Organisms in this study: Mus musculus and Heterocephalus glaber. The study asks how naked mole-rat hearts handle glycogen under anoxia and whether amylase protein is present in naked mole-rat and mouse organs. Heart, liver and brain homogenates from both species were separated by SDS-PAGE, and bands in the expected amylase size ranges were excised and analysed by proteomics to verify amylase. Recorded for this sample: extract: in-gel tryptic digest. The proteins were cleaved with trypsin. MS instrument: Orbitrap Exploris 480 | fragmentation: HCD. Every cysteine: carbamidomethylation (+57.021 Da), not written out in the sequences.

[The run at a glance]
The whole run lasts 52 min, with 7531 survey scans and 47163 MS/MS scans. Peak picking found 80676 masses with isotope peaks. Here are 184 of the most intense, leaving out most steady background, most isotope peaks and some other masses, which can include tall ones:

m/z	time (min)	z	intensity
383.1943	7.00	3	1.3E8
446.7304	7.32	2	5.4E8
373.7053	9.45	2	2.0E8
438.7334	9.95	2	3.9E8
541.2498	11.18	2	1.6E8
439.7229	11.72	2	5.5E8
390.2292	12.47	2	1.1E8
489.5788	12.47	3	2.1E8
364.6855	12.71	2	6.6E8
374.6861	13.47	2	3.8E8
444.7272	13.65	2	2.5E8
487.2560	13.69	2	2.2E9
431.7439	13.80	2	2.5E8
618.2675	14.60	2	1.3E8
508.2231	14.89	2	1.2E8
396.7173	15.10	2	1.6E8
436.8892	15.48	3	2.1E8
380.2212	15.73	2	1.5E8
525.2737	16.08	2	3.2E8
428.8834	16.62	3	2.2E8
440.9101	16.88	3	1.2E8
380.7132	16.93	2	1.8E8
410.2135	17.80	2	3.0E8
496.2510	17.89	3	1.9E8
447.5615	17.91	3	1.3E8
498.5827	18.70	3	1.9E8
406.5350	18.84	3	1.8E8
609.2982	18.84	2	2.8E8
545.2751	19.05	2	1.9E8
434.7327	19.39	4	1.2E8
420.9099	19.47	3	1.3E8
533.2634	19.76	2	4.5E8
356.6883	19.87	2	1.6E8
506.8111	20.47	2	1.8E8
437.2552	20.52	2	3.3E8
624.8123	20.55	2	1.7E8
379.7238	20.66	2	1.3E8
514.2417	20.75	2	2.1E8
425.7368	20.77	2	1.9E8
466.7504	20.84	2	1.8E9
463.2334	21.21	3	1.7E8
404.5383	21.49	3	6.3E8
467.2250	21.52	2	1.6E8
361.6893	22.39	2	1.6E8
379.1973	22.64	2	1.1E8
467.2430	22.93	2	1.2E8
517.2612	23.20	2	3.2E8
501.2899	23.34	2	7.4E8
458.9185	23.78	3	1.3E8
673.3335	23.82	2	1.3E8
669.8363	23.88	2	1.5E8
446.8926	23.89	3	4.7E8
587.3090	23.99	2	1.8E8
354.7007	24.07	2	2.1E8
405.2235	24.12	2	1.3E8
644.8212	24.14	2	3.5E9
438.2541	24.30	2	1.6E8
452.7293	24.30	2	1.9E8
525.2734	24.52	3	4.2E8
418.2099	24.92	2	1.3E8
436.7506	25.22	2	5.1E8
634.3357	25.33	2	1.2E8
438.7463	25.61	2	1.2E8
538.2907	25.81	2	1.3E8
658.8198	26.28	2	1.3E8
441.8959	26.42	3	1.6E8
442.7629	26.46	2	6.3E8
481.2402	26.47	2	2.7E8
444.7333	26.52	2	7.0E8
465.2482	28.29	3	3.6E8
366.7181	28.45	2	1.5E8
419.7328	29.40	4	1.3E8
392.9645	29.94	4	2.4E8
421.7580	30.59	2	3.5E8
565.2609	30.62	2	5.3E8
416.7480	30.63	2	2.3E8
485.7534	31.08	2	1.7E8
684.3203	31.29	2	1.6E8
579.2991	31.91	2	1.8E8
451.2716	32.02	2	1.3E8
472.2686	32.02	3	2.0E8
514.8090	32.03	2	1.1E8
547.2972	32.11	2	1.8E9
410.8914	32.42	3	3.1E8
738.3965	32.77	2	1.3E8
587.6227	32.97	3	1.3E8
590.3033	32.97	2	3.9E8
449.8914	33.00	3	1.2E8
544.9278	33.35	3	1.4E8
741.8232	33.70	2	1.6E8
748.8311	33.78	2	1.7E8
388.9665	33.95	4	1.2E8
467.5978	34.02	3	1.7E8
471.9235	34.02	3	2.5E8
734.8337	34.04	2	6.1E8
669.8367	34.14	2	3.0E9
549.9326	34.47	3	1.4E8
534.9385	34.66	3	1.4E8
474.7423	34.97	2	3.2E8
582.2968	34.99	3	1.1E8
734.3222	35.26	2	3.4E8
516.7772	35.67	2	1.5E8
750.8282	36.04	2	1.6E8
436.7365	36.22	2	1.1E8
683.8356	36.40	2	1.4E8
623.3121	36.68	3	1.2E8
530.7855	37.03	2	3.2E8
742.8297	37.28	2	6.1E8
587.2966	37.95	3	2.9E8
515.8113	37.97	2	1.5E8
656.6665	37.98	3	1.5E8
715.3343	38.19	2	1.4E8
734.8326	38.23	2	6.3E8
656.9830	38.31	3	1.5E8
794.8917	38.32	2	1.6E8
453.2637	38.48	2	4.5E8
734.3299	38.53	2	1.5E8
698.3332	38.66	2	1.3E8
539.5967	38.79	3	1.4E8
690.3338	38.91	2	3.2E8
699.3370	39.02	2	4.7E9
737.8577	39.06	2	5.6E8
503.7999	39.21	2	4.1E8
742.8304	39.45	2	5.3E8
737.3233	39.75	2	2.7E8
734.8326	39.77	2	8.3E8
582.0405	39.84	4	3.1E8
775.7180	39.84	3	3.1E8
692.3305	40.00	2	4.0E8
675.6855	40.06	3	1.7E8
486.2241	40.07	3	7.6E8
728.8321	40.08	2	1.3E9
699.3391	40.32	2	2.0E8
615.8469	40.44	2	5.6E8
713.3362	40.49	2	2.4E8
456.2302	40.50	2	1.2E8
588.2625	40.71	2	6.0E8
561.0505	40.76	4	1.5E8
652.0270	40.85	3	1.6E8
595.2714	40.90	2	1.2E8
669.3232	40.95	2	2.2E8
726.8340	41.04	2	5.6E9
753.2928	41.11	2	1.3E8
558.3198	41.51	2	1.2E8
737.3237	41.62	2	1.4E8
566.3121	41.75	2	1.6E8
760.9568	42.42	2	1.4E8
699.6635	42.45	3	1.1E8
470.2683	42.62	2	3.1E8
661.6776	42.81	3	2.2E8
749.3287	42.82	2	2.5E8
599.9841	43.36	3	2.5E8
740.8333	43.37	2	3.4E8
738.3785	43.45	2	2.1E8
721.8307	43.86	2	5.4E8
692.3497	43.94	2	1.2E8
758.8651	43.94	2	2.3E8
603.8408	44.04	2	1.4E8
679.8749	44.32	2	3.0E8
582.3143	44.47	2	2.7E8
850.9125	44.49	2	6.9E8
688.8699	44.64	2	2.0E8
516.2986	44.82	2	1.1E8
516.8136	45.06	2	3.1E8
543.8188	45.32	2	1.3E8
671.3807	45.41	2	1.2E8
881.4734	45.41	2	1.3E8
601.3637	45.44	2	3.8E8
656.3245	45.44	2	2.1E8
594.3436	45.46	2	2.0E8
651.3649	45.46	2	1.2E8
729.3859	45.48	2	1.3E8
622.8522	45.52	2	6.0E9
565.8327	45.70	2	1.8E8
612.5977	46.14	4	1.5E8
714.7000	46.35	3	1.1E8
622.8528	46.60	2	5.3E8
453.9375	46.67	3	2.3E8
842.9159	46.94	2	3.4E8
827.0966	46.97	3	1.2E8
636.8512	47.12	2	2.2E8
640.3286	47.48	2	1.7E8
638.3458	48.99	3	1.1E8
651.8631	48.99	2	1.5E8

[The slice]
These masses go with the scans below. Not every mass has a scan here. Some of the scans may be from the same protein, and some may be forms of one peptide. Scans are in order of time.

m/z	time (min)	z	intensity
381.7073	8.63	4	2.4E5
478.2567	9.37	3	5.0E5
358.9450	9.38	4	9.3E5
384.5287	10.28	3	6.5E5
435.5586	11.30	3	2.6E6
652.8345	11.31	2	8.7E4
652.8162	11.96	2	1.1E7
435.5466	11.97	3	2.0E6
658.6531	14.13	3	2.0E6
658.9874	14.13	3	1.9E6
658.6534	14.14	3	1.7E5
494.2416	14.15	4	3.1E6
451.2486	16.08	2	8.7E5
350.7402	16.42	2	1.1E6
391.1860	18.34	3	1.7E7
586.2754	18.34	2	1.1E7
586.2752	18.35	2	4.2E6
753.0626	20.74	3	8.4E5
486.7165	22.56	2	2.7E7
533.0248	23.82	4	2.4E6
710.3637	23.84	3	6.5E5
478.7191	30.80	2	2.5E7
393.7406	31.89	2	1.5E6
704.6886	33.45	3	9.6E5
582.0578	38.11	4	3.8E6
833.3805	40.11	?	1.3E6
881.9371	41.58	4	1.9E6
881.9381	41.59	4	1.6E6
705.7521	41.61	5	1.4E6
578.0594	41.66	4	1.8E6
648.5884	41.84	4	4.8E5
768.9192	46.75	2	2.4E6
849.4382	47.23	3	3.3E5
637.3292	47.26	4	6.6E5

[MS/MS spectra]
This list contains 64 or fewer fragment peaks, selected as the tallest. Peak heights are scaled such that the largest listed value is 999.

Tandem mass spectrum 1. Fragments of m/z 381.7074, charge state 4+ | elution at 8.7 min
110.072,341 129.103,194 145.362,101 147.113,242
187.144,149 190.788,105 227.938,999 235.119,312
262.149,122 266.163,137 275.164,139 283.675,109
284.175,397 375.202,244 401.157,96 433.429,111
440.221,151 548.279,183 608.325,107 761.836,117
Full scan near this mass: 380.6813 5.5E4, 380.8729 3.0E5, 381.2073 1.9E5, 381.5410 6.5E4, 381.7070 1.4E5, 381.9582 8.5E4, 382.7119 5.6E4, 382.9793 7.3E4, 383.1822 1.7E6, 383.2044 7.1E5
Peak assignments: none
Best hit: none found

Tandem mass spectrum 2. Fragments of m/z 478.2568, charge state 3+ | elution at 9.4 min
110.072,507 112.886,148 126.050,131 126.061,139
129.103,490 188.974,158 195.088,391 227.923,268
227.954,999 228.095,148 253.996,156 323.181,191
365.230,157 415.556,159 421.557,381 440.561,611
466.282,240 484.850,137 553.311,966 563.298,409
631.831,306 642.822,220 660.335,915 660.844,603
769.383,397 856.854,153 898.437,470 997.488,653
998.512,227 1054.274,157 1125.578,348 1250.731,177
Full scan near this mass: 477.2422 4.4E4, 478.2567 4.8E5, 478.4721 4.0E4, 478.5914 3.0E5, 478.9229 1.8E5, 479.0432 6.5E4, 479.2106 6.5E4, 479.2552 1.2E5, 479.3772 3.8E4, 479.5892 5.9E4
Peak assignments: 466.282 y3+ +YRK; 553.311 y4+ +S; 769.383 y6+ +SE; 898.437 y7+ +E; 997.488 y8+ +V; 1125.578 y9+ +K; 563.298 y9++; 631.831 y10++ +H; 421.557 y10+++; 660.335 y11++ +G; 440.561 y11+++; 129.103 y1-H2O+; 195.088 internal GH; 323.181 internal GHK; 365.230 internal HKV; 110.072 Imm-H
Best hit: IGHKVESESYRK
Confidence: firm

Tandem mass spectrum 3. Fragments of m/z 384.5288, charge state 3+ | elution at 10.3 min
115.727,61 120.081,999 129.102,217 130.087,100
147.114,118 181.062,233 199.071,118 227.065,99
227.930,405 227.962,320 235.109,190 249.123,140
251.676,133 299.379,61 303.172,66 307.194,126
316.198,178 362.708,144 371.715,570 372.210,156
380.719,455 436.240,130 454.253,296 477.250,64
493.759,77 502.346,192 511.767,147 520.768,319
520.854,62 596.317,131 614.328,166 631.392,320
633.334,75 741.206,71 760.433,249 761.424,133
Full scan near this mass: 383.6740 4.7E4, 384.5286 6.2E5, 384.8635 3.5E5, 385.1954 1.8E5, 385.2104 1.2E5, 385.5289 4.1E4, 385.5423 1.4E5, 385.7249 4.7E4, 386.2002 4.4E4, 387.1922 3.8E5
Peak assignments: 147.114 y1+ +K; 502.346 y4+ +ARK; 251.676 y4++; 631.392 y5+ +E; 316.198 y5++; 760.433 y6+ +E; 380.719 y6++; 454.253 y7++ +F; 303.172 y7+++; 511.767 y8++ +D; 129.102 y1-H2O+; 130.087 y1-NH3+; 307.194 y5-H2O++; 371.715 y6-H2O++; 372.210 y6-NH3++; 227.065 b2-H2O+; 120.081 Imm-F
Best hit: EDFEEARKK
Confidence: firm

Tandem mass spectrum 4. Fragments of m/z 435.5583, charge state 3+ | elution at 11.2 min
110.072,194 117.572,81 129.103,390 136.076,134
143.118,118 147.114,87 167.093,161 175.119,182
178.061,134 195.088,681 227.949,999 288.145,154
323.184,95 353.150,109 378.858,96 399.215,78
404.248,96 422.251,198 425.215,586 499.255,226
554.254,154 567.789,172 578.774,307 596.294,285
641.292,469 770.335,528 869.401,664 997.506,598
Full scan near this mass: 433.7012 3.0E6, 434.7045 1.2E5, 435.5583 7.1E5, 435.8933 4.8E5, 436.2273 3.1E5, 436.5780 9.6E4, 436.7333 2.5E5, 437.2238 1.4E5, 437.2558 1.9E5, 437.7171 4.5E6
Relative to scan 2, this peptide measures about 128.10 Da lighter. Shifted by that mass, divided by the ion's charge: scan 2's y4+ to 425.215 (y3+ here), y6+ to 641.292 (y5+ here), y7+ to 770.335 (y6+ here), y8+ to 869.401 (y7+ here), y9++ to 499.255 (y8++ here).
Peak assignments: 175.119 y1+ +R; 425.215 y3+ +SY; 554.254 y4+ +E; 641.292 y5+ +S; 770.335 y6+ +E; 869.401 y7+ +V; 997.506 y8+ +K; 499.255 y8++; 567.789 y9++ +H; 378.858 y9+++; 596.294 y10++ +G; 143.118 a2+; 167.093 internal GH-CO; 195.088 internal GH; 323.184 internal GHK; 422.251 internal GHKV; 110.072 Imm-H; 136.076 Imm-Y
Best hit: IGHKVESESYR
Confidence: firm

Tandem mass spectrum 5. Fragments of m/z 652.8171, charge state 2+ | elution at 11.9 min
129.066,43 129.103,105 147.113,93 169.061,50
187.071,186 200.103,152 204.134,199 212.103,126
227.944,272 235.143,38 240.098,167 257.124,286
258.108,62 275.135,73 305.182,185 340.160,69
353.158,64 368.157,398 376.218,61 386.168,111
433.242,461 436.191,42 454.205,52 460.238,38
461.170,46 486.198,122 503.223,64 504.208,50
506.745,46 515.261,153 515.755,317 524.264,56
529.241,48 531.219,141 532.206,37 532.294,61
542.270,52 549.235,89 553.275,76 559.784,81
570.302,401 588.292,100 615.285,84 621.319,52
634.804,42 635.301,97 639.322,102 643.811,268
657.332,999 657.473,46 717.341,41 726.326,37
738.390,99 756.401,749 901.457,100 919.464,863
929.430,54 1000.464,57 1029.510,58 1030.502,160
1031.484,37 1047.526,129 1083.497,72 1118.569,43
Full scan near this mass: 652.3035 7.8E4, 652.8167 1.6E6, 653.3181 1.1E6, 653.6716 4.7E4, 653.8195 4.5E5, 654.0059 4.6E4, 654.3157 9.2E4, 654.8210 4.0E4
Peak assignments: 147.113 y1+ +K; 204.134 y2+ +G; 305.182 y3+ +T; 376.218 y4+ +A; 433.242 y5+ +G; 570.302 y6+ +H; 657.332 y7+ +S; 756.401 y8+ +V; 919.464 y9+ +Y; 460.238 y9++; 1047.526 y10+ +Q; 524.264 y10++; 1118.569 y11+ +A; 559.784 y11++; 588.292 y12++ +G; 187.071 b2+ +EG; 258.108 b3+ +A; 386.168 b4+ +Q; 549.235 b5+ +Y; 929.430 b9+; 1000.464 b10+ +A; 129.103 y1-H2O+; 553.275 y6-NH3+; 639.322 y7-H2O+; 738.390 y8-H2O+; 901.457 y9-H2O+; 1029.510 y10-H2O+; 1030.502 y10-NH3+; 515.261 y10-H2O++; 515.755 y10-NH3++; 169.061 b2-H2O+; 240.098 b3-H2O+; 368.157 b4-H2O+; 531.219 b5-H2O+; 532.206 b5-NH3+; 1083.497 b11-H2O+; 643.811 p-H2O++; 129.066 internal GA; 200.103 internal AQ; 257.124 internal GAQ; 353.158 internal SHGA
Best hit: EGAQYVSHGATGK
Confidence: firm

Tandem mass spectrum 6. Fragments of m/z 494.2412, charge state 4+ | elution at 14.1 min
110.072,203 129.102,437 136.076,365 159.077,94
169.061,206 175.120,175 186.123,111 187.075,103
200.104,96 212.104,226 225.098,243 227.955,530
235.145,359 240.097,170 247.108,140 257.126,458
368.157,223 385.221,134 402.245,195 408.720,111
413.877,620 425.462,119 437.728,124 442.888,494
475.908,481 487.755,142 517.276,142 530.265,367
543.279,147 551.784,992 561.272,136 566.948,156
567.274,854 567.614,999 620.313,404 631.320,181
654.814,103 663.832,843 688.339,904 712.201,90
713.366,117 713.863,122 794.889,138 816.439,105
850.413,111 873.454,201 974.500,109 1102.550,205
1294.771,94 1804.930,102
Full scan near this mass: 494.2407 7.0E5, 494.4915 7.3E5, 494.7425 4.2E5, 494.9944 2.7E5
Compared with scan 5, the neutral mass is about 669.32 Da heavier. Shared peaks include that scan's b2+. Shifted by that mass, divided by the ion's charge: scan 5's y1+ to 816.439 (y7+ here), y2+ to 873.454 (y8+ here), y3+ to 974.500 (y9+ here), y5+ to 1102.550 (y11+ here), y9++ to 794.889 (y15++ here).
Peak assignments: 175.120 y1+ +R; 402.245 y3+ +QV; 517.276 y4+ +D; 631.320 y5+ +N; 688.339 y6+ +G; 816.439 y7+ +K; 408.720 y7++; 873.454 y8+ +G; 974.500 y9+ +T; 487.755 y9++; 1102.550 y11+ +GA; 551.784 y11++; 620.313 y12++ +H; 413.877 y12+++; 663.832 y13++ +S; 442.888 y13+++; 713.366 y14++ +V; 475.908 y14+++; 794.889 y15++ +Y; 530.265 y15+++; 187.075 b2+ +EG; 385.221 y3-NH3+; 543.279 y11-NH3++; 654.814 y13-H2O++; 850.413 y16-NH3++; 169.061 b2-H2O+; 240.097 b3-H2O+; 368.157 b4-H2O+; 159.077 a2+; 186.123 internal GK; 200.104 internal AQ; 225.098 internal SH; 257.126 internal GAQ; 110.072 Imm-H; 136.076 Imm-Y; 713.863 y14++ isotope
Best hit: EGAQYVSHGATGKGNDQVR
Confidence: firm

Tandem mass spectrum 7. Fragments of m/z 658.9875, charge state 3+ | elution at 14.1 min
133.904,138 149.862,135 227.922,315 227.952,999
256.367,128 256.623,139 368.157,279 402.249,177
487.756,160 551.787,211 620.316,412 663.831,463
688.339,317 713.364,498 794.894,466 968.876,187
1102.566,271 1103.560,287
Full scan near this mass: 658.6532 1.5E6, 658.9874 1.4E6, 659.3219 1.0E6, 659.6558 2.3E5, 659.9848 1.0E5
Peak assignments: 402.249 y3+ +QVR; 688.339 y6+ +GND; 487.756 y9++ +TGK; 1102.566 y11+ +GA; 551.787 y11++; 620.316 y12++ +H; 663.831 y13++ +S; 713.364 y14++ +V; 794.894 y15++ +Y; 368.157 b4-H2O+
Best hit: EGAQYVSHGATGKGNDQVR via the M+1 peak
Confidence: good

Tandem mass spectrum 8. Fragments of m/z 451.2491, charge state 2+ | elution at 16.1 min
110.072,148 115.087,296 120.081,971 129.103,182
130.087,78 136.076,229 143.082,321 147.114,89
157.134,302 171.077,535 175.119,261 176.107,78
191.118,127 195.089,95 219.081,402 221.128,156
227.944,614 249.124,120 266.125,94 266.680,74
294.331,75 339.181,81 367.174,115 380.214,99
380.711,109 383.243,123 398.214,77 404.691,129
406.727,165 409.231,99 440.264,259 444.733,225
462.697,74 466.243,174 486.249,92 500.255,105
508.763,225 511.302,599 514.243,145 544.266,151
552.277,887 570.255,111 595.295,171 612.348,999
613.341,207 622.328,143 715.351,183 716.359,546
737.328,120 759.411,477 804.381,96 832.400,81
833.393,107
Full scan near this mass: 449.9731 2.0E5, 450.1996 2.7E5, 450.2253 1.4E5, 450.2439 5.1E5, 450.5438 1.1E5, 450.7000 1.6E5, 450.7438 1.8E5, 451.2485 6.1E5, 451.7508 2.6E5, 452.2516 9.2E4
Peak assignments: 147.114 y1+ +K; 383.243 y3+ +HV; 440.264 y4+ +G; 511.302 y5+ +A; 612.348 y6+ +T; 759.411 y7+ +F; 380.214 y7++; 143.082 b2+ +AA; 129.103 y1-H2O+; 130.087 y1-NH3+; 406.727 y8-H2O++; 115.087 a2+; 266.125 internal AGH; 367.174 internal TAGH; 110.072 Imm-H; 120.081 Imm-F
Best hit: AAFTAGHVK
Confidence: good

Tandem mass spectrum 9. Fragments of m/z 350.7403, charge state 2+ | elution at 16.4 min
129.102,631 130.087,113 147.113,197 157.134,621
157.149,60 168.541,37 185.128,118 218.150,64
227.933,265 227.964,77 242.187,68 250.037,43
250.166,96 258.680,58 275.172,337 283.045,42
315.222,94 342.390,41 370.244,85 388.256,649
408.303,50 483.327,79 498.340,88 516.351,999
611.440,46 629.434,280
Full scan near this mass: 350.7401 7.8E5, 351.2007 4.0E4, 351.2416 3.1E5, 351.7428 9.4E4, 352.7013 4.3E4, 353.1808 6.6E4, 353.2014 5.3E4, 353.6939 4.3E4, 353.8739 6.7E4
Peak assignments: 147.113 y1+ +K; 218.150 y2+ +A; 275.172 y3+ +G; 388.256 y4+ +L; 516.351 y5+ +K; 258.680 y5++; 629.434 y6+ +L; 315.222 y6++; 185.128 b2+ +AL; 483.327 b5+ +KLG; 129.102 y1-H2O+; 130.087 y1-NH3+; 370.244 y4-H2O+; 250.166 y5-NH3++; 157.134 a2+; 242.187 internal LK
Best hit: ALKLGAK
Confidence: firm

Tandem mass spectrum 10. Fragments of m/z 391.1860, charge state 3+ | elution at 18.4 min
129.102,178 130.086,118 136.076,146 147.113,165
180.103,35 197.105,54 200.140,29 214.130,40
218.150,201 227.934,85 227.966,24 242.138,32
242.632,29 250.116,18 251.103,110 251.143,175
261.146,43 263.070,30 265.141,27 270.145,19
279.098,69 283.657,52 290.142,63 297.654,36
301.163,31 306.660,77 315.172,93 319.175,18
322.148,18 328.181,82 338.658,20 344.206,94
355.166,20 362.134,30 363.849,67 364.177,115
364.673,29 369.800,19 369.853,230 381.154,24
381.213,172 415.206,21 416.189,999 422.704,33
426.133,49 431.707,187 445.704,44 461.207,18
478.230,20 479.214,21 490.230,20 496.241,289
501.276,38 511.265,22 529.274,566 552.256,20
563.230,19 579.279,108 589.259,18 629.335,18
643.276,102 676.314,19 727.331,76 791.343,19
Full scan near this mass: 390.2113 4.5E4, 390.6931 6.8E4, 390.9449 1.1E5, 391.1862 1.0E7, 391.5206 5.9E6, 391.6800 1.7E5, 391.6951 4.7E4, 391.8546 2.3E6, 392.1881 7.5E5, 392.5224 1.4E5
Peak assignments: 147.113 y1+ +K; 218.150 y2+ +A; 381.213 y3+ +Y; 496.241 y4+ +D; 643.276 y5+ +M[Oxidation]; 214.130 b2+ +GR; 301.163 b3+ +S; 416.189 b4+ +D; 529.274 b5+ +L; 265.141 b5++; 676.314 b6+ +M[Oxidation]; 338.658 b6++; 791.343 b7+ +D; 129.102 y1-H2O+; 130.086 y1-NH3+; 200.140 y2-H2O+; 478.230 y4-H2O+; 479.214 y4-NH3+; 579.279 y5-CH4SO+; 197.105 b2-NH3+; 511.265 b5-H2O+; 501.276 a5+; 369.853 p-CH4SO+++; 251.103 internal DY-CO; 263.070 internal M[Oxidation]D; 279.098 internal DY; 426.133 internal M[Oxidation]DY; 136.076 Imm-Y
Best hit: GRSDLM[Oxidation]DYAK
Confidence: firm

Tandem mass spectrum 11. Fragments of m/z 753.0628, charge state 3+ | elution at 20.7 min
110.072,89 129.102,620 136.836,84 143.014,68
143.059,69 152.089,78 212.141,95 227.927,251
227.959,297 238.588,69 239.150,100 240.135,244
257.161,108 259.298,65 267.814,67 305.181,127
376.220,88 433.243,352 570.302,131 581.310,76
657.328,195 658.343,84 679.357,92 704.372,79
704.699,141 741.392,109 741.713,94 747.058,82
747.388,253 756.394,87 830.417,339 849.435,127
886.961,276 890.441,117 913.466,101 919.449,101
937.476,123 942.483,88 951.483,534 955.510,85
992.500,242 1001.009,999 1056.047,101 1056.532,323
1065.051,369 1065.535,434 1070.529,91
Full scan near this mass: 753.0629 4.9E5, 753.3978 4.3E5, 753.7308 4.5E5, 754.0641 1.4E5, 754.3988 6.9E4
Compared with scan 5, the neutral mass is about 952.55 Da heavier. Shared peaks include that scan's y3+, y4+, y5+, y6+, y7+, y8+ and y9+.
Peak assignments: 305.181 y3+ +TGK; 376.220 y4+ +A; 433.243 y5+ +G; 570.302 y6+ +H; 657.328 y7+ +S; 756.394 y8+ +V; 919.449 y9+ +Y; 830.417 y16++; 886.961 y17++ +I; 951.483 y18++ +E; 1001.009 y19++ +V; 1065.051 y20++ +Q; 257.161 b2+ +KQ; 1056.047 b20++; 129.102 y1-H2O+; 942.483 y18-H2O++; 992.500 y19-NH3++; 1056.532 y20-NH3++; 239.150 b2-H2O+; 240.135 b2-NH3+; 747.058 p-H2O+++; 747.388 p-NH3+++; 110.072 Imm-H
Best hit: KQVEIAQREGAQYVSHGATGK
Confidence: firm

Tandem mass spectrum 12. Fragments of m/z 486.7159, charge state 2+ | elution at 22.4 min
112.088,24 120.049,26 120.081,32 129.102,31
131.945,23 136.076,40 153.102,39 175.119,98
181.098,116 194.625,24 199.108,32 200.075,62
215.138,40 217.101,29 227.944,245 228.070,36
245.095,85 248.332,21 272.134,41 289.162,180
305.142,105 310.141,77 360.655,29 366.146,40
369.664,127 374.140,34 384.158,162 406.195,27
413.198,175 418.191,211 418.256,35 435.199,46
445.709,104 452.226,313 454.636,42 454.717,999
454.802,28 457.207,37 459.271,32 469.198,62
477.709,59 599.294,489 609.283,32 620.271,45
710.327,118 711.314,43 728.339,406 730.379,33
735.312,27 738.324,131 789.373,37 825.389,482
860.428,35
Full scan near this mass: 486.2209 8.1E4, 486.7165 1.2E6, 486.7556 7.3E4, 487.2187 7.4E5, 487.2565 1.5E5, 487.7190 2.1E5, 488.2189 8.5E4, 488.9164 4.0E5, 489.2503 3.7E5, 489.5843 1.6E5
Peak assignments: 175.119 y1+ +R; 289.162 y2+ +N; 452.226 y3+ +Y; 599.294 y4+ +F; 728.339 y5+ +E; 825.389 y6+ +P; 413.198 y6++; 245.095 b2+ +M[Oxidation]P; 374.140 b3+ +E; 272.134 y2-NH3+; 435.199 y3-NH3+; 710.327 y5-H2O+; 711.314 y5-NH3+; 181.098 b2-CH4SO+; 310.141 b3-CH4SO+; 457.207 b4-CH4SO+; 620.271 b5-CH4SO+; 120.049 a1+; 217.101 a2+; 454.717 p-CH4SO++; 477.709 p-H2O++; 112.088 Imm-R-NH3; 120.081 Imm-F; 136.076 Imm-Y
Best hit: M[Oxidation]PEFYNR
Confidence: firm

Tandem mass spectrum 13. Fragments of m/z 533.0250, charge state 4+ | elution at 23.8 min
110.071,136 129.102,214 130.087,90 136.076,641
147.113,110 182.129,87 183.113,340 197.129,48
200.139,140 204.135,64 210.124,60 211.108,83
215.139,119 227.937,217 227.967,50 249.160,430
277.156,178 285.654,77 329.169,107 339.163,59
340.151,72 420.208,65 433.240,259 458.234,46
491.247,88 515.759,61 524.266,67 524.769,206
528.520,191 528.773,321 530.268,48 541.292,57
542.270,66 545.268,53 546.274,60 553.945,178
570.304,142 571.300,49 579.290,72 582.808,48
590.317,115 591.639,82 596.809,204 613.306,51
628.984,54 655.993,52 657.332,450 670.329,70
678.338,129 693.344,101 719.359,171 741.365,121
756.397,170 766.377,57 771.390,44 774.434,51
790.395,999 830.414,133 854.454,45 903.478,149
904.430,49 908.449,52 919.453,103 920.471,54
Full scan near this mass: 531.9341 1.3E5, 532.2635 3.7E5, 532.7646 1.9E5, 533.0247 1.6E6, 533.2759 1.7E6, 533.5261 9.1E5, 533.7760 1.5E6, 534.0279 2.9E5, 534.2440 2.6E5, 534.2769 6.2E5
Relative to scan 11, this peptide measures about 128.10 Da lighter. The peaks in common include that scan's y5+, y6+, y7+, y8+, y9+ and y16++.
Peak assignments: 147.113 y1+ +K; 204.135 y2+ +G; 433.240 y5+ +GAT; 570.304 y6+ +H; 285.654 y6++; 657.332 y7+ +S; 329.169 y7++; 756.397 y8+ +V; 919.453 y9+ +Y; 524.266 y10++ +Q; 530.268 y15+++; 830.414 y16++ +A; 553.945 y16+++; 591.639 y17+++ +I; 541.292 b5+; 129.102 y1-H2O+; 130.087 y1-NH3+; 515.759 y10-NH3++; 579.290 y12-H2O++; 210.124 b2-H2O+; 211.108 b2-NH3+; 339.163 b3-H2O+; 340.151 b3-NH3+; 596.809 b11-H2O++; 678.338 b12-H2O++; 771.390 b14-H2O++; 904.430 b17-NH3++; 200.139 a2+; 528.520 p-H2O++++; 528.773 p-NH3++++; 110.071 Imm-H; 136.076 Imm-Y
Best hit: QVEIAQREGAQYVSHGATGK
Confidence: firm
Probable second peptide in the scan: YLAEVASGEK, 2+, precursor 533.78. Ions: 277.156 b2+; 420.208 y4+; 491.247 y5+; 590.317 y6+; 719.359 y7+; 790.395 y8+; 903.478 y9+

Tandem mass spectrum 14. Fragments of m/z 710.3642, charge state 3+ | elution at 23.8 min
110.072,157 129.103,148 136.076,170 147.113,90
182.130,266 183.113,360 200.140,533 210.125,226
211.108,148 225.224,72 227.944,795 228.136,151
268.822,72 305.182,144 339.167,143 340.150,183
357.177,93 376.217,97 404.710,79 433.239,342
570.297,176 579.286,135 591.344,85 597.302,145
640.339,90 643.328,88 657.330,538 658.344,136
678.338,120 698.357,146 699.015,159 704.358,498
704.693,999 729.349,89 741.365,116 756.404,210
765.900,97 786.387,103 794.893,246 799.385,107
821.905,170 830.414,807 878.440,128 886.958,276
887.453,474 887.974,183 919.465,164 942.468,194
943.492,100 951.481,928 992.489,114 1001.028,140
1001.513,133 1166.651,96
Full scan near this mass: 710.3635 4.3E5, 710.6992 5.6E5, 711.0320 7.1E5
The same neutral mass as scan 13, in a different charge state and at about the same time. The peaks in common include that scan's y1+, y5+, y6+, y7+, y8+, y9+ and y16++.
Peak assignments: 147.113 y1+ +K; 305.182 y3+ +TG; 376.217 y4+ +A; 433.239 y5+ +G; 570.297 y6+ +H; 657.330 y7+ +S; 756.404 y8+ +V; 919.465 y9+ +Y; 794.893 y15++; 830.414 y16++ +A; 886.958 y17++ +I; 951.481 y18++ +E; 1001.028 y19++ +V; 228.136 b2+ +QV; 357.177 b3+ +E; 129.103 y1-H2O+; 579.286 y12-H2O++; 786.387 y15-NH3++; 821.905 y16-NH3++; 878.440 y17-NH3++; 942.468 y18-H2O++; 992.489 y19-NH3++; 210.125 b2-H2O+; 211.108 b2-NH3+; 339.167 b3-H2O+; 340.150 b3-NH3+; 597.302 b11-NH3++; 678.338 b12-H2O++; 200.140 a2+; 704.358 p-H2O+++; 704.693 p-NH3+++; 110.072 Imm-H; 136.076 Imm-Y; 887.453 y17++ isotope
Best hit: QVEIAQREGAQYVSHGATGK
Confidence: firm

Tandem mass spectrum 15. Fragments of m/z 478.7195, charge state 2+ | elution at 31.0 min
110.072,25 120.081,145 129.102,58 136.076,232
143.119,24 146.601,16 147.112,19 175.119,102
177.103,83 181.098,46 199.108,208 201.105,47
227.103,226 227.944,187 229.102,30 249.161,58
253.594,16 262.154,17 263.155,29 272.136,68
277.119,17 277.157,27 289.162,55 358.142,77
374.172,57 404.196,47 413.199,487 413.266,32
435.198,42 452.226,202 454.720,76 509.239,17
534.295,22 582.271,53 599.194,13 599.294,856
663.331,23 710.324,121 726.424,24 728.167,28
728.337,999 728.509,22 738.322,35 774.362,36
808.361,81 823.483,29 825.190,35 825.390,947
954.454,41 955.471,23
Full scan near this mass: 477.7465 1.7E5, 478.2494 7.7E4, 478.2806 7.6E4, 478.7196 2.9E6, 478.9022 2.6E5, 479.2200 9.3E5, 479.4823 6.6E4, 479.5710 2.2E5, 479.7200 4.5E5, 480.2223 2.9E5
Compared with scan 12, this peptide measures about 15.99 Da lighter. The peaks in common include that scan's y1+, y2+, y3+, y4+, y5+, y6+ and y6++. Moved by the same mass: scan 12's b2+ to 229.102, b3+ to 358.142.
Peak assignments: 175.119 y1+ +R; 289.162 y2+ +N; 452.226 y3+ +Y; 599.294 y4+ +F; 728.337 y5+ +E; 825.390 y6+ +P; 413.199 y6++; 229.102 b2+ +MP; 358.142 b3+ +E; 272.136 y2-NH3+; 435.198 y3-NH3+; 582.271 y4-NH3+; 710.324 y5-H2O+; 808.361 y6-NH3+; 404.196 y6-H2O++; 201.105 a2+; 199.108 internal PE-CO; 227.103 internal PE; 277.119 internal EF; 374.172 internal PEF; 120.081 Imm-F; 136.076 Imm-Y
Best hit: MPEFYNR
Confidence: firm

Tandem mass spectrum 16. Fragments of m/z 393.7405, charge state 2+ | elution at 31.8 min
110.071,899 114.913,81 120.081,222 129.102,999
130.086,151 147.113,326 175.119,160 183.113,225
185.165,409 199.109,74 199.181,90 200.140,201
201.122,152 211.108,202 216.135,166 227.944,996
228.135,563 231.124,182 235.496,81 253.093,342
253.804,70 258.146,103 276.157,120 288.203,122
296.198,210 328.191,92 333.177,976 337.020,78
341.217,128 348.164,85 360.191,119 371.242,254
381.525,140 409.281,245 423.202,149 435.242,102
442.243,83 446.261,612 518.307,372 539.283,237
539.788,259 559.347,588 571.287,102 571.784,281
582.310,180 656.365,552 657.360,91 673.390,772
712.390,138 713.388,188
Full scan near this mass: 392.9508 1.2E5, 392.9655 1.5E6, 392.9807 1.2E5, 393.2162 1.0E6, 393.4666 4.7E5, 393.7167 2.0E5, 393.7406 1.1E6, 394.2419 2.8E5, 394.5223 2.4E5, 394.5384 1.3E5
Peak assignments: 147.113 y1+ +K; 276.157 y2+ +E; 333.177 y3+ +G; 446.261 y4+ +I; 559.347 y5+ +L; 673.390 y6+ +N; 228.135 b2+ +LN; 341.217 b3+ +L; 129.102 y1-H2O+; 130.086 y1-NH3+; 258.146 y2-H2O+; 656.365 y6-NH3+; 328.191 y6-H2O++; 211.108 b2-NH3+; 200.140 a2+
Best hit: LNLIGEK
Confidence: good

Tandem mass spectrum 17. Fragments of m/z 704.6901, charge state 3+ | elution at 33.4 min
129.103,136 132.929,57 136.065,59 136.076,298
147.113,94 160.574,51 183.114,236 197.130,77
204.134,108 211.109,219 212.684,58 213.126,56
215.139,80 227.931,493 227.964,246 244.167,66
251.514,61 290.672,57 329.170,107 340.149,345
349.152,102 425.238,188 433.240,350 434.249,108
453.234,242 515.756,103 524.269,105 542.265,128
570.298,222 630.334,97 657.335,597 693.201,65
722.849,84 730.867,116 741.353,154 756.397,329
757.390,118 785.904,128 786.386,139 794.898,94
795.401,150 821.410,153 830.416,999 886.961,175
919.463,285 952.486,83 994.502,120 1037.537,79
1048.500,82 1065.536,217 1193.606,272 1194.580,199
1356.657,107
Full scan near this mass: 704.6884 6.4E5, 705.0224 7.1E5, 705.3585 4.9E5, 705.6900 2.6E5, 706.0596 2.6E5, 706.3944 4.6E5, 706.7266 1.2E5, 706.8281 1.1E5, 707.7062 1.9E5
Relative to scan 14, this peptide measures about 17.02 Da lighter. The peaks in common include that scan's y5+, y6+, y7+, y8+, y9+, y15++, y16++ and y17++. Shifted by that mass: that scan's b2+ to 211.109, b3+ to 340.149.
Peak assignments: 147.113 y1+ +K; 204.134 y2+ +G; 433.240 y5+ +GAT; 570.298 y6+ +H; 657.335 y7+ +S; 329.170 y7++; 756.397 y8+ +V; 919.463 y9+ +Y; 730.867 y14++; 794.898 y15++ +Q; 830.416 y16++ +A; 886.961 y17++ +I; 211.109 b2+ +[Gln->pyro-Glu]-QV; 340.149 b3+ +E; 453.234 b4+ +I; 524.269 b5+ +A; 994.502 b9+; 1065.536 b10+ +A; 1193.606 b11+ +Q; 1356.657 b12+ +Y; 129.103 y1-H2O+; 515.756 y10-NH3++; 785.904 y15-H2O++; 786.386 y15-NH3++; 821.410 y16-H2O++; 1048.500 b10-NH3+; 183.114 a2+; 425.238 a4+; 1037.537 a10+; 136.076 Imm-Y; 795.401 y15++ isotope
Best hit: [Gln->pyro-Glu]-QVEIAQREGAQYVSHGATGK
Confidence: firm

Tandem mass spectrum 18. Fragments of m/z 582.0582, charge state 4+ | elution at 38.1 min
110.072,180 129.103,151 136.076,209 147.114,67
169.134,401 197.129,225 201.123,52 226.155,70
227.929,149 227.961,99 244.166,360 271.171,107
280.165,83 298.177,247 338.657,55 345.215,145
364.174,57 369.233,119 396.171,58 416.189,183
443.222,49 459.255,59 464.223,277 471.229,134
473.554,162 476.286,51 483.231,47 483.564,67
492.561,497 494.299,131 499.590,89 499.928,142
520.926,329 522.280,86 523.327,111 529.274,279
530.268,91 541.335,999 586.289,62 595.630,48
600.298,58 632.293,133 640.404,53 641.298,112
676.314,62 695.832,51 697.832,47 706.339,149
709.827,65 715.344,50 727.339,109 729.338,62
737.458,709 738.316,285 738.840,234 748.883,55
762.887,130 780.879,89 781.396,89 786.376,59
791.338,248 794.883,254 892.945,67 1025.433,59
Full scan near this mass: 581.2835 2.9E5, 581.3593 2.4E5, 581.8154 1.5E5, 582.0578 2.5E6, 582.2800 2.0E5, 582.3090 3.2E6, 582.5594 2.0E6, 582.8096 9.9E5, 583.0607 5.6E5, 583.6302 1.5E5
Compared with scan 10, the neutral mass is about 1153.67 Da heavier. Recurring here: that scan's b4+, b5+, b6+, b6++, b7+ and y1+.
Peak assignments: 147.114 y1+ +K; 244.166 y2+ +P; 345.215 y3+ +T; 541.335 y5+ +PV; 271.171 y5++; 640.404 y6+ +V; 737.458 y7+ +P; 369.233 y7++; 416.189 b4+; 529.274 b5+ +L; 676.314 b6+ +M[Oxidation]; 338.657 b6++; 791.338 b7+ +D; 396.171 b7++; 1025.433 b9+ +YA; 641.298 b11++ +KQ; 709.827 b12++ +H; 473.554 b12+++; 492.561 b13+++ +G; 794.883 b14++ +I; 892.945 b16++ +PV; 595.630 b16+++; 129.103 y1-H2O+; 226.155 y2-H2O+; 523.327 y5-H2O+; 727.339 b7-CH4SO+; 632.293 b11-H2O++; 729.338 b13-H2O++; 786.376 b14-NH3++; 169.134 internal PV-CO; 197.129 internal PV; 201.123 internal VT; 280.165 internal PVT-H2O; 298.177 internal PVT; 494.299 internal PVPVT; 110.072 Imm-H; 136.076 Imm-Y
Best hit: GRSDLM[Oxidation]DYAKQHGIPVPVTPK
Confidence: firm

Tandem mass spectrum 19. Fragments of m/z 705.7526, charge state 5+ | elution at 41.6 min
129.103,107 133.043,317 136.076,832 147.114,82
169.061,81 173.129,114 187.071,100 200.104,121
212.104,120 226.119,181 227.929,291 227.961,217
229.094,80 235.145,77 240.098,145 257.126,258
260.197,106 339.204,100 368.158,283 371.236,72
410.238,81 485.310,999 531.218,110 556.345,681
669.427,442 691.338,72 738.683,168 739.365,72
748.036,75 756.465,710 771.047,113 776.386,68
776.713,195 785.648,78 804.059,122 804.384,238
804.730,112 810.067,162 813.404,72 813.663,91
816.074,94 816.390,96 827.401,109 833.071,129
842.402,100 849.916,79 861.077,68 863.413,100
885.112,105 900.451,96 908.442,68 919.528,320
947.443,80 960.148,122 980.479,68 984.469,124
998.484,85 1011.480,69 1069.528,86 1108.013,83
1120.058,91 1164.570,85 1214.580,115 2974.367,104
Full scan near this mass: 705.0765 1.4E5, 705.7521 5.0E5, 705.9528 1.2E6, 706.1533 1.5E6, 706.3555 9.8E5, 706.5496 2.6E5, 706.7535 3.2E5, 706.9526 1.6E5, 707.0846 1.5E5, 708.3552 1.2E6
Peak assignments: 147.114 y1+ +K; 260.197 y2+ +I; 485.310 y4+ +PQ; 556.345 y5+ +A; 669.427 y6+ +L; 756.465 y7+ +S; 919.528 y8+ +Y; 1120.058 y19++; 885.112 y24+++; 187.071 b2+ +EG; 816.074 b23+++; 129.103 y1-H2O+; 371.236 y3-NH3+; 776.386 y13-H2O++; 169.061 b2-H2O+; 240.098 b3-H2O+; 368.158 b4-H2O+; 531.218 b5-H2O+; 1108.013 b21-NH3++; 1164.570 b22-NH3++; 1214.580 b23-H2O++; 200.104 internal AQ; 226.119 internal PQ; 257.126 internal GAQ; 339.204 internal PQI; 410.238 internal LAPQ; 133.043 Imm-C(cam); 136.076 Imm-Y
Best hit: EGAQYVSHGATGKGNDQVRFELTCYSLAPQIK
Confidence: good

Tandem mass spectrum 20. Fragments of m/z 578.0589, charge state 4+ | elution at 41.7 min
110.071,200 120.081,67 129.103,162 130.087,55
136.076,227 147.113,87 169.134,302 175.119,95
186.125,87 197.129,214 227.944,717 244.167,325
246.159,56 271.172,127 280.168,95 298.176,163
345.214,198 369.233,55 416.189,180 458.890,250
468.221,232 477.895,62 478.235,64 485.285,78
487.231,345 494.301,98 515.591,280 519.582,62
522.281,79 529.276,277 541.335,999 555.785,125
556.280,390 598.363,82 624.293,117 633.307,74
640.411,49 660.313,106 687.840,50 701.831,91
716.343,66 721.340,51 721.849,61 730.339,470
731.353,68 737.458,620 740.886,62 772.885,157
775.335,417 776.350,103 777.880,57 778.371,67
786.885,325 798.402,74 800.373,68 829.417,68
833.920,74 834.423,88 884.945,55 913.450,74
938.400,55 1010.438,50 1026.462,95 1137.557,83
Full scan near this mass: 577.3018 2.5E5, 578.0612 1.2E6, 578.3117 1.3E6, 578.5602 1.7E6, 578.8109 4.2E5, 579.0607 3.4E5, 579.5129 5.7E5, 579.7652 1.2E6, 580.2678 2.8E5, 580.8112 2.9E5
Compared with scan 18, this peptide measures about 16.00 Da lighter. Recurring here: that scan's y1+, y2+, y3+, y5+, y5++, y6+, y7+ and y7++. Shifted by that mass, divided by the ion's charge: that scan's b6+ to 660.313, b7+ to 775.335, b11++ to 633.307, b12++ to 701.831, b12+++ to 468.221.
Peak assignments: 147.113 y1+ +K; 244.167 y2+ +P; 345.214 y3+ +T; 541.335 y5+ +PV; 271.172 y5++; 640.411 y6+ +V; 737.458 y7+ +P; 369.233 y7++; 416.189 b4+; 529.276 b5+ +L; 660.313 b6+ +M; 775.335 b7+ +D; 938.400 b8+ +Y; 1137.557 b10+ +AK; 633.307 b11++ +Q; 701.831 b12++ +H; 468.221 b12+++; 730.339 b13++ +G; 487.231 b13+++; 786.885 b14++ +I; 884.945 b16++ +PV; 129.103 y1-H2O+; 130.087 y1-NH3+; 624.293 b11-H2O++; 721.340 b13-H2O++; 777.880 b14-H2O++; 778.371 b14-NH3++; 169.134 internal PV-CO; 197.129 internal PV; 280.168 internal PVT-H2O; 298.176 internal PVT; 494.301 internal PVPVT; 110.071 Imm-H; 136.076 Imm-Y
Best hit: GRSDLMDYAKQHGIPVPVTPK
Confidence: firm

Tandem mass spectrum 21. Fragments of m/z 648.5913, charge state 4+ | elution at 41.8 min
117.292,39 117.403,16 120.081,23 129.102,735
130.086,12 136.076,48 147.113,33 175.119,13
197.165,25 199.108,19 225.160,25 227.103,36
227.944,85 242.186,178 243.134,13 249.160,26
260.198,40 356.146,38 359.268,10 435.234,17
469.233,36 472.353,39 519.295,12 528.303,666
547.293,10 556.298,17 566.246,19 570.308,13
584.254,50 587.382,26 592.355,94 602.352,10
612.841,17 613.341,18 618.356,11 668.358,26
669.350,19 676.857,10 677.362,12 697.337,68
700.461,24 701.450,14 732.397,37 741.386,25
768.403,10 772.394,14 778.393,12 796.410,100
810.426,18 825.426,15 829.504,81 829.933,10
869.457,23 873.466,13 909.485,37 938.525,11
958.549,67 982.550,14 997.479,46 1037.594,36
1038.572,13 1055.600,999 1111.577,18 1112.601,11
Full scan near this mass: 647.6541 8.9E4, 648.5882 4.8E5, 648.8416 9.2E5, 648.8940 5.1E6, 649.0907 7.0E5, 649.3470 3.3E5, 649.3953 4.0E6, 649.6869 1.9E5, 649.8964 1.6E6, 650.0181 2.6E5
Peak assignments: 175.119 y1+ +R; 618.356 y5+; 732.397 y6+ +N; 869.457 y7+ +H; 435.234 y7++; 982.550 y8+ +L; 1111.577 y9+ +E; 556.298 y9++; 612.841 y10++ +I; 676.857 y11++ +Q; 741.386 y12++ +E; 772.394 y19+++; 547.293 b4+; 997.479 b8+; 668.358 y11-NH3++; 249.160 a2+; 120.081 Imm-F; 136.076 Imm-Y; 613.341 y10++ isotope; 677.362 y11++ isotope
Best hit: YLNRFSSELEQIELHNSIKDR
Confidence: good

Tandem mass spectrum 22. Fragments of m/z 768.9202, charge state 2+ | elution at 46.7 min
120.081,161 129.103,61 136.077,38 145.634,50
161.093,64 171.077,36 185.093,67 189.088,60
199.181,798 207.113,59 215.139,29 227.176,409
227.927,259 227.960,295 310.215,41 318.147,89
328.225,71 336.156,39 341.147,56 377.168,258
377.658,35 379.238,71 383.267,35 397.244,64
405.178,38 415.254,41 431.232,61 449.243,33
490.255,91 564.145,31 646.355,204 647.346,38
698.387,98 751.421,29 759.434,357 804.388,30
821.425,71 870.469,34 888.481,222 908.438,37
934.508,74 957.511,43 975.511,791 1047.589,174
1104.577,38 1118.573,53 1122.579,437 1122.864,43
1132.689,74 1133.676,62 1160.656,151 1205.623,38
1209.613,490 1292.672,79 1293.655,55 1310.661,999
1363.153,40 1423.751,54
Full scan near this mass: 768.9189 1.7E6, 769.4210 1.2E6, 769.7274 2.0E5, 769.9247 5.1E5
Peak assignments: 377.168 y4+; 490.255 y5+ +L; 646.355 y6+ +R; 759.434 y7+ +L; 888.481 y8+ +E; 975.511 y9+ +S; 1122.579 y10+ +F; 1209.613 y11+ +S; 1310.661 y12+ +T; 1423.751 y13+ +I; 227.176 b2+ +LI; 328.225 b3+ +T; 415.254 b4+ +S; 1047.589 b9+; 1160.656 b10+ +L; 870.469 y8-H2O+; 957.511 y9-H2O+; 1104.577 y10-H2O+; 1292.672 y12-H2O+; 1293.655 y12-NH3+; 310.215 b3-H2O+; 397.244 b4-H2O+; 199.181 a2+; 161.093 internal TS-CO; 171.077 internal TS-H2O; 185.093 internal PS; 189.088 internal TS; 215.139 internal IT; 318.147 internal TSF-H2O; 336.156 internal TSF; 449.243 internal ITSF; 120.081 Imm-F
Best hit: LITSFSELRLPSSS
Confidence: firm

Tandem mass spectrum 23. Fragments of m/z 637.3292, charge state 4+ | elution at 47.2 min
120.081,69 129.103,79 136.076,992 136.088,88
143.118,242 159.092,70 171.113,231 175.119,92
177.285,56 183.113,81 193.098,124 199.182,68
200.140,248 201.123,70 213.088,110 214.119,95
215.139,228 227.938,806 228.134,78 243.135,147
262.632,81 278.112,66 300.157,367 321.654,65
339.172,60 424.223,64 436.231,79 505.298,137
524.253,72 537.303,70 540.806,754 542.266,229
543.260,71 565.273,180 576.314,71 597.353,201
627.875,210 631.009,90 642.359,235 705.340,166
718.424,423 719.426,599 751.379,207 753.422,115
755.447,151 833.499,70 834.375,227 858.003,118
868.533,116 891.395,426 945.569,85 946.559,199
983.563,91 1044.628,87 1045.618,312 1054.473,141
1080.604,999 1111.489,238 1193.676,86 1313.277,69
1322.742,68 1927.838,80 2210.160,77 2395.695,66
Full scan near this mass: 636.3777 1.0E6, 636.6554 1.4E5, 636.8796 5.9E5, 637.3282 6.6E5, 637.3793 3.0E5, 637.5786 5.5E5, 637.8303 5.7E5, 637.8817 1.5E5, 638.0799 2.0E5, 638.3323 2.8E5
Peak assignments: 505.298 y5+; 642.359 y6+ +H; 755.447 y7+ +L; 868.533 y8+ +I; 983.563 y9+ +D; 1080.604 y10+ +P; 540.806 y10++; 1193.676 y11+ +I; 597.353 y11++; 1322.742 y12+ +E; 718.424 y13++ +L; 542.266 b4+; 705.340 b5+ +Y; 834.375 b6+ +E; 891.395 b7+ +G; 1054.473 b8+ +Y; 1111.489 b9+ +G; 129.103 y1-H2O+; 524.253 b4-H2O+; 262.632 b4-H2O++; 143.118 internal GL-CO; 171.113 internal GL; 183.113 internal SL-H2O; 201.123 internal SL; 213.088 internal PD; 215.139 internal LE-CO; 243.135 internal LE; 300.157 internal GLE; 136.076 Imm-Y
Best hit: ERQQYEGYGLEIPDILHASSLK
Confidence: firm

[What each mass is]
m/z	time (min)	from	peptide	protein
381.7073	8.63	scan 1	no label	-
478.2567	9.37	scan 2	IGHKVESESYRK	Enoph1
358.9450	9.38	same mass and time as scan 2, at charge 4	IGHKVESESYRK	Enoph1
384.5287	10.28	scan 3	EDFEEARKK	Argininosuccinate synthase (G5AMV5)
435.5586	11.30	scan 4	IGHKVESESYR	Enoph1
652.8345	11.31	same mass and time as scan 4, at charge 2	IGHKVESESYR	Enoph1
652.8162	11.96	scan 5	EGAQYVSHGATGK	Argininosuccinate synthase (G5AMV5)
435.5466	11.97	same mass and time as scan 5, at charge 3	EGAQYVSHGATGK	Argininosuccinate synthase (G5AMV5)
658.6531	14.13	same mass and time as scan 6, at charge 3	EGAQYVSHGATGKGNDQVR	Argininosuccinate synthase (G5AMV5)
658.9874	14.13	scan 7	EGAQYVSHGATGKGNDQVR via the M+1 peak	Argininosuccinate synthase (G5AMV5)
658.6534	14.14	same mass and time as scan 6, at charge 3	EGAQYVSHGATGKGNDQVR	Argininosuccinate synthase (G5AMV5)
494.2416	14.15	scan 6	EGAQYVSHGATGKGNDQVR	Argininosuccinate synthase (G5AMV5)
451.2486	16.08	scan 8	AAFTAGHVK	Enoph1
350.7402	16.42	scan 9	ALKLGAK	Argininosuccinate synthase (G5AMV5) (or a close relative)
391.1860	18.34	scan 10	GRSDLM[Oxidation]DYAK	Argininosuccinate synthase (G5AMV5)
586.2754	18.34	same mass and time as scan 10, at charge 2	GRSDLM[Oxidation]DYAK	Argininosuccinate synthase (G5AMV5)
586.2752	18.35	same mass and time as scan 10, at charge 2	GRSDLM[Oxidation]DYAK	Argininosuccinate synthase (G5AMV5)
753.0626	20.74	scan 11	KQVEIAQREGAQYVSHGATGK	Argininosuccinate synthase (G5AMV5)
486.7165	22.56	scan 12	M[Oxidation]PEFYNR	Argininosuccinate synthase (G5AMV5)
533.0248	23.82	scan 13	QVEIAQREGAQYVSHGATGK	Argininosuccinate synthase (G5AMV5)
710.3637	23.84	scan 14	QVEIAQREGAQYVSHGATGK	Argininosuccinate synthase (G5AMV5)
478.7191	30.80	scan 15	MPEFYNR	Argininosuccinate synthase (G5AMV5)
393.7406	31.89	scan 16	LNLIGEK	TMA16
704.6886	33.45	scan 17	[Gln->pyro-Glu]-QVEIAQREGAQYVSHGATGK	Argininosuccinate synthase (G5AMV5)
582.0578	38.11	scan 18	GRSDLM[Oxidation]DYAKQHGIPVPVTPK	Argininosuccinate synthase (G5AMV5)
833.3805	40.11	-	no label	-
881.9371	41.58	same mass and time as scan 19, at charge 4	EGAQYVSHGATGKGNDQVRFELTCYSLAPQIK	Argininosuccinate synthase (G5AMV5)
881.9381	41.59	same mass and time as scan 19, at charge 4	EGAQYVSHGATGKGNDQVRFELTCYSLAPQIK	Argininosuccinate synthase (G5AMV5)
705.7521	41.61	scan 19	EGAQYVSHGATGKGNDQVRFELTCYSLAPQIK	Argininosuccinate synthase (G5AMV5)
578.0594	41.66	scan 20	GRSDLMDYAKQHGIPVPVTPK	Argininosuccinate synthase (G5AMV5)
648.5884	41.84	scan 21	YLNRFSSELEQIELHNSIKDR	TMA16
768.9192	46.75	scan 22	LITSFSELRLPSSS	Enoph1
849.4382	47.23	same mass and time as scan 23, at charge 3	ERQQYEGYGLEIPDILHASSLK	TMA16
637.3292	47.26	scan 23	ERQQYEGYGLEIPDILHASSLK	TMA16

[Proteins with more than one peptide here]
- Scans 2, 4, 8 and 22: 4 peptides of Enolase-phosphatase E1 (Enoph1, A0AAX6QZ54, Heterocephalus glaber). These scans cover residues 130-138, 194-205 and 258-271 of its 271 residues.
- Scans 3, 5, 6, 7, 9, 10, 11, 12, 13, 14, 15, 17, 18, 19 and 20: 10 peptides of Argininosuccinate synthase (GW7_16540, G5AMV5, Heterocephalus glaber). These scans cover residues 92-107, 151-190, 197-203 and 206-226 of its 490 residues. 1 of the peptides could also come from a close relative.
- Scans 16, 21 and 23: 3 peptides of Translation machinery-associated protein 16 (TMA16, A0A0P6J6H9, Heterocephalus glaber). These scans cover residues 46-52, 79-99 and 118-139 of its 202 residues.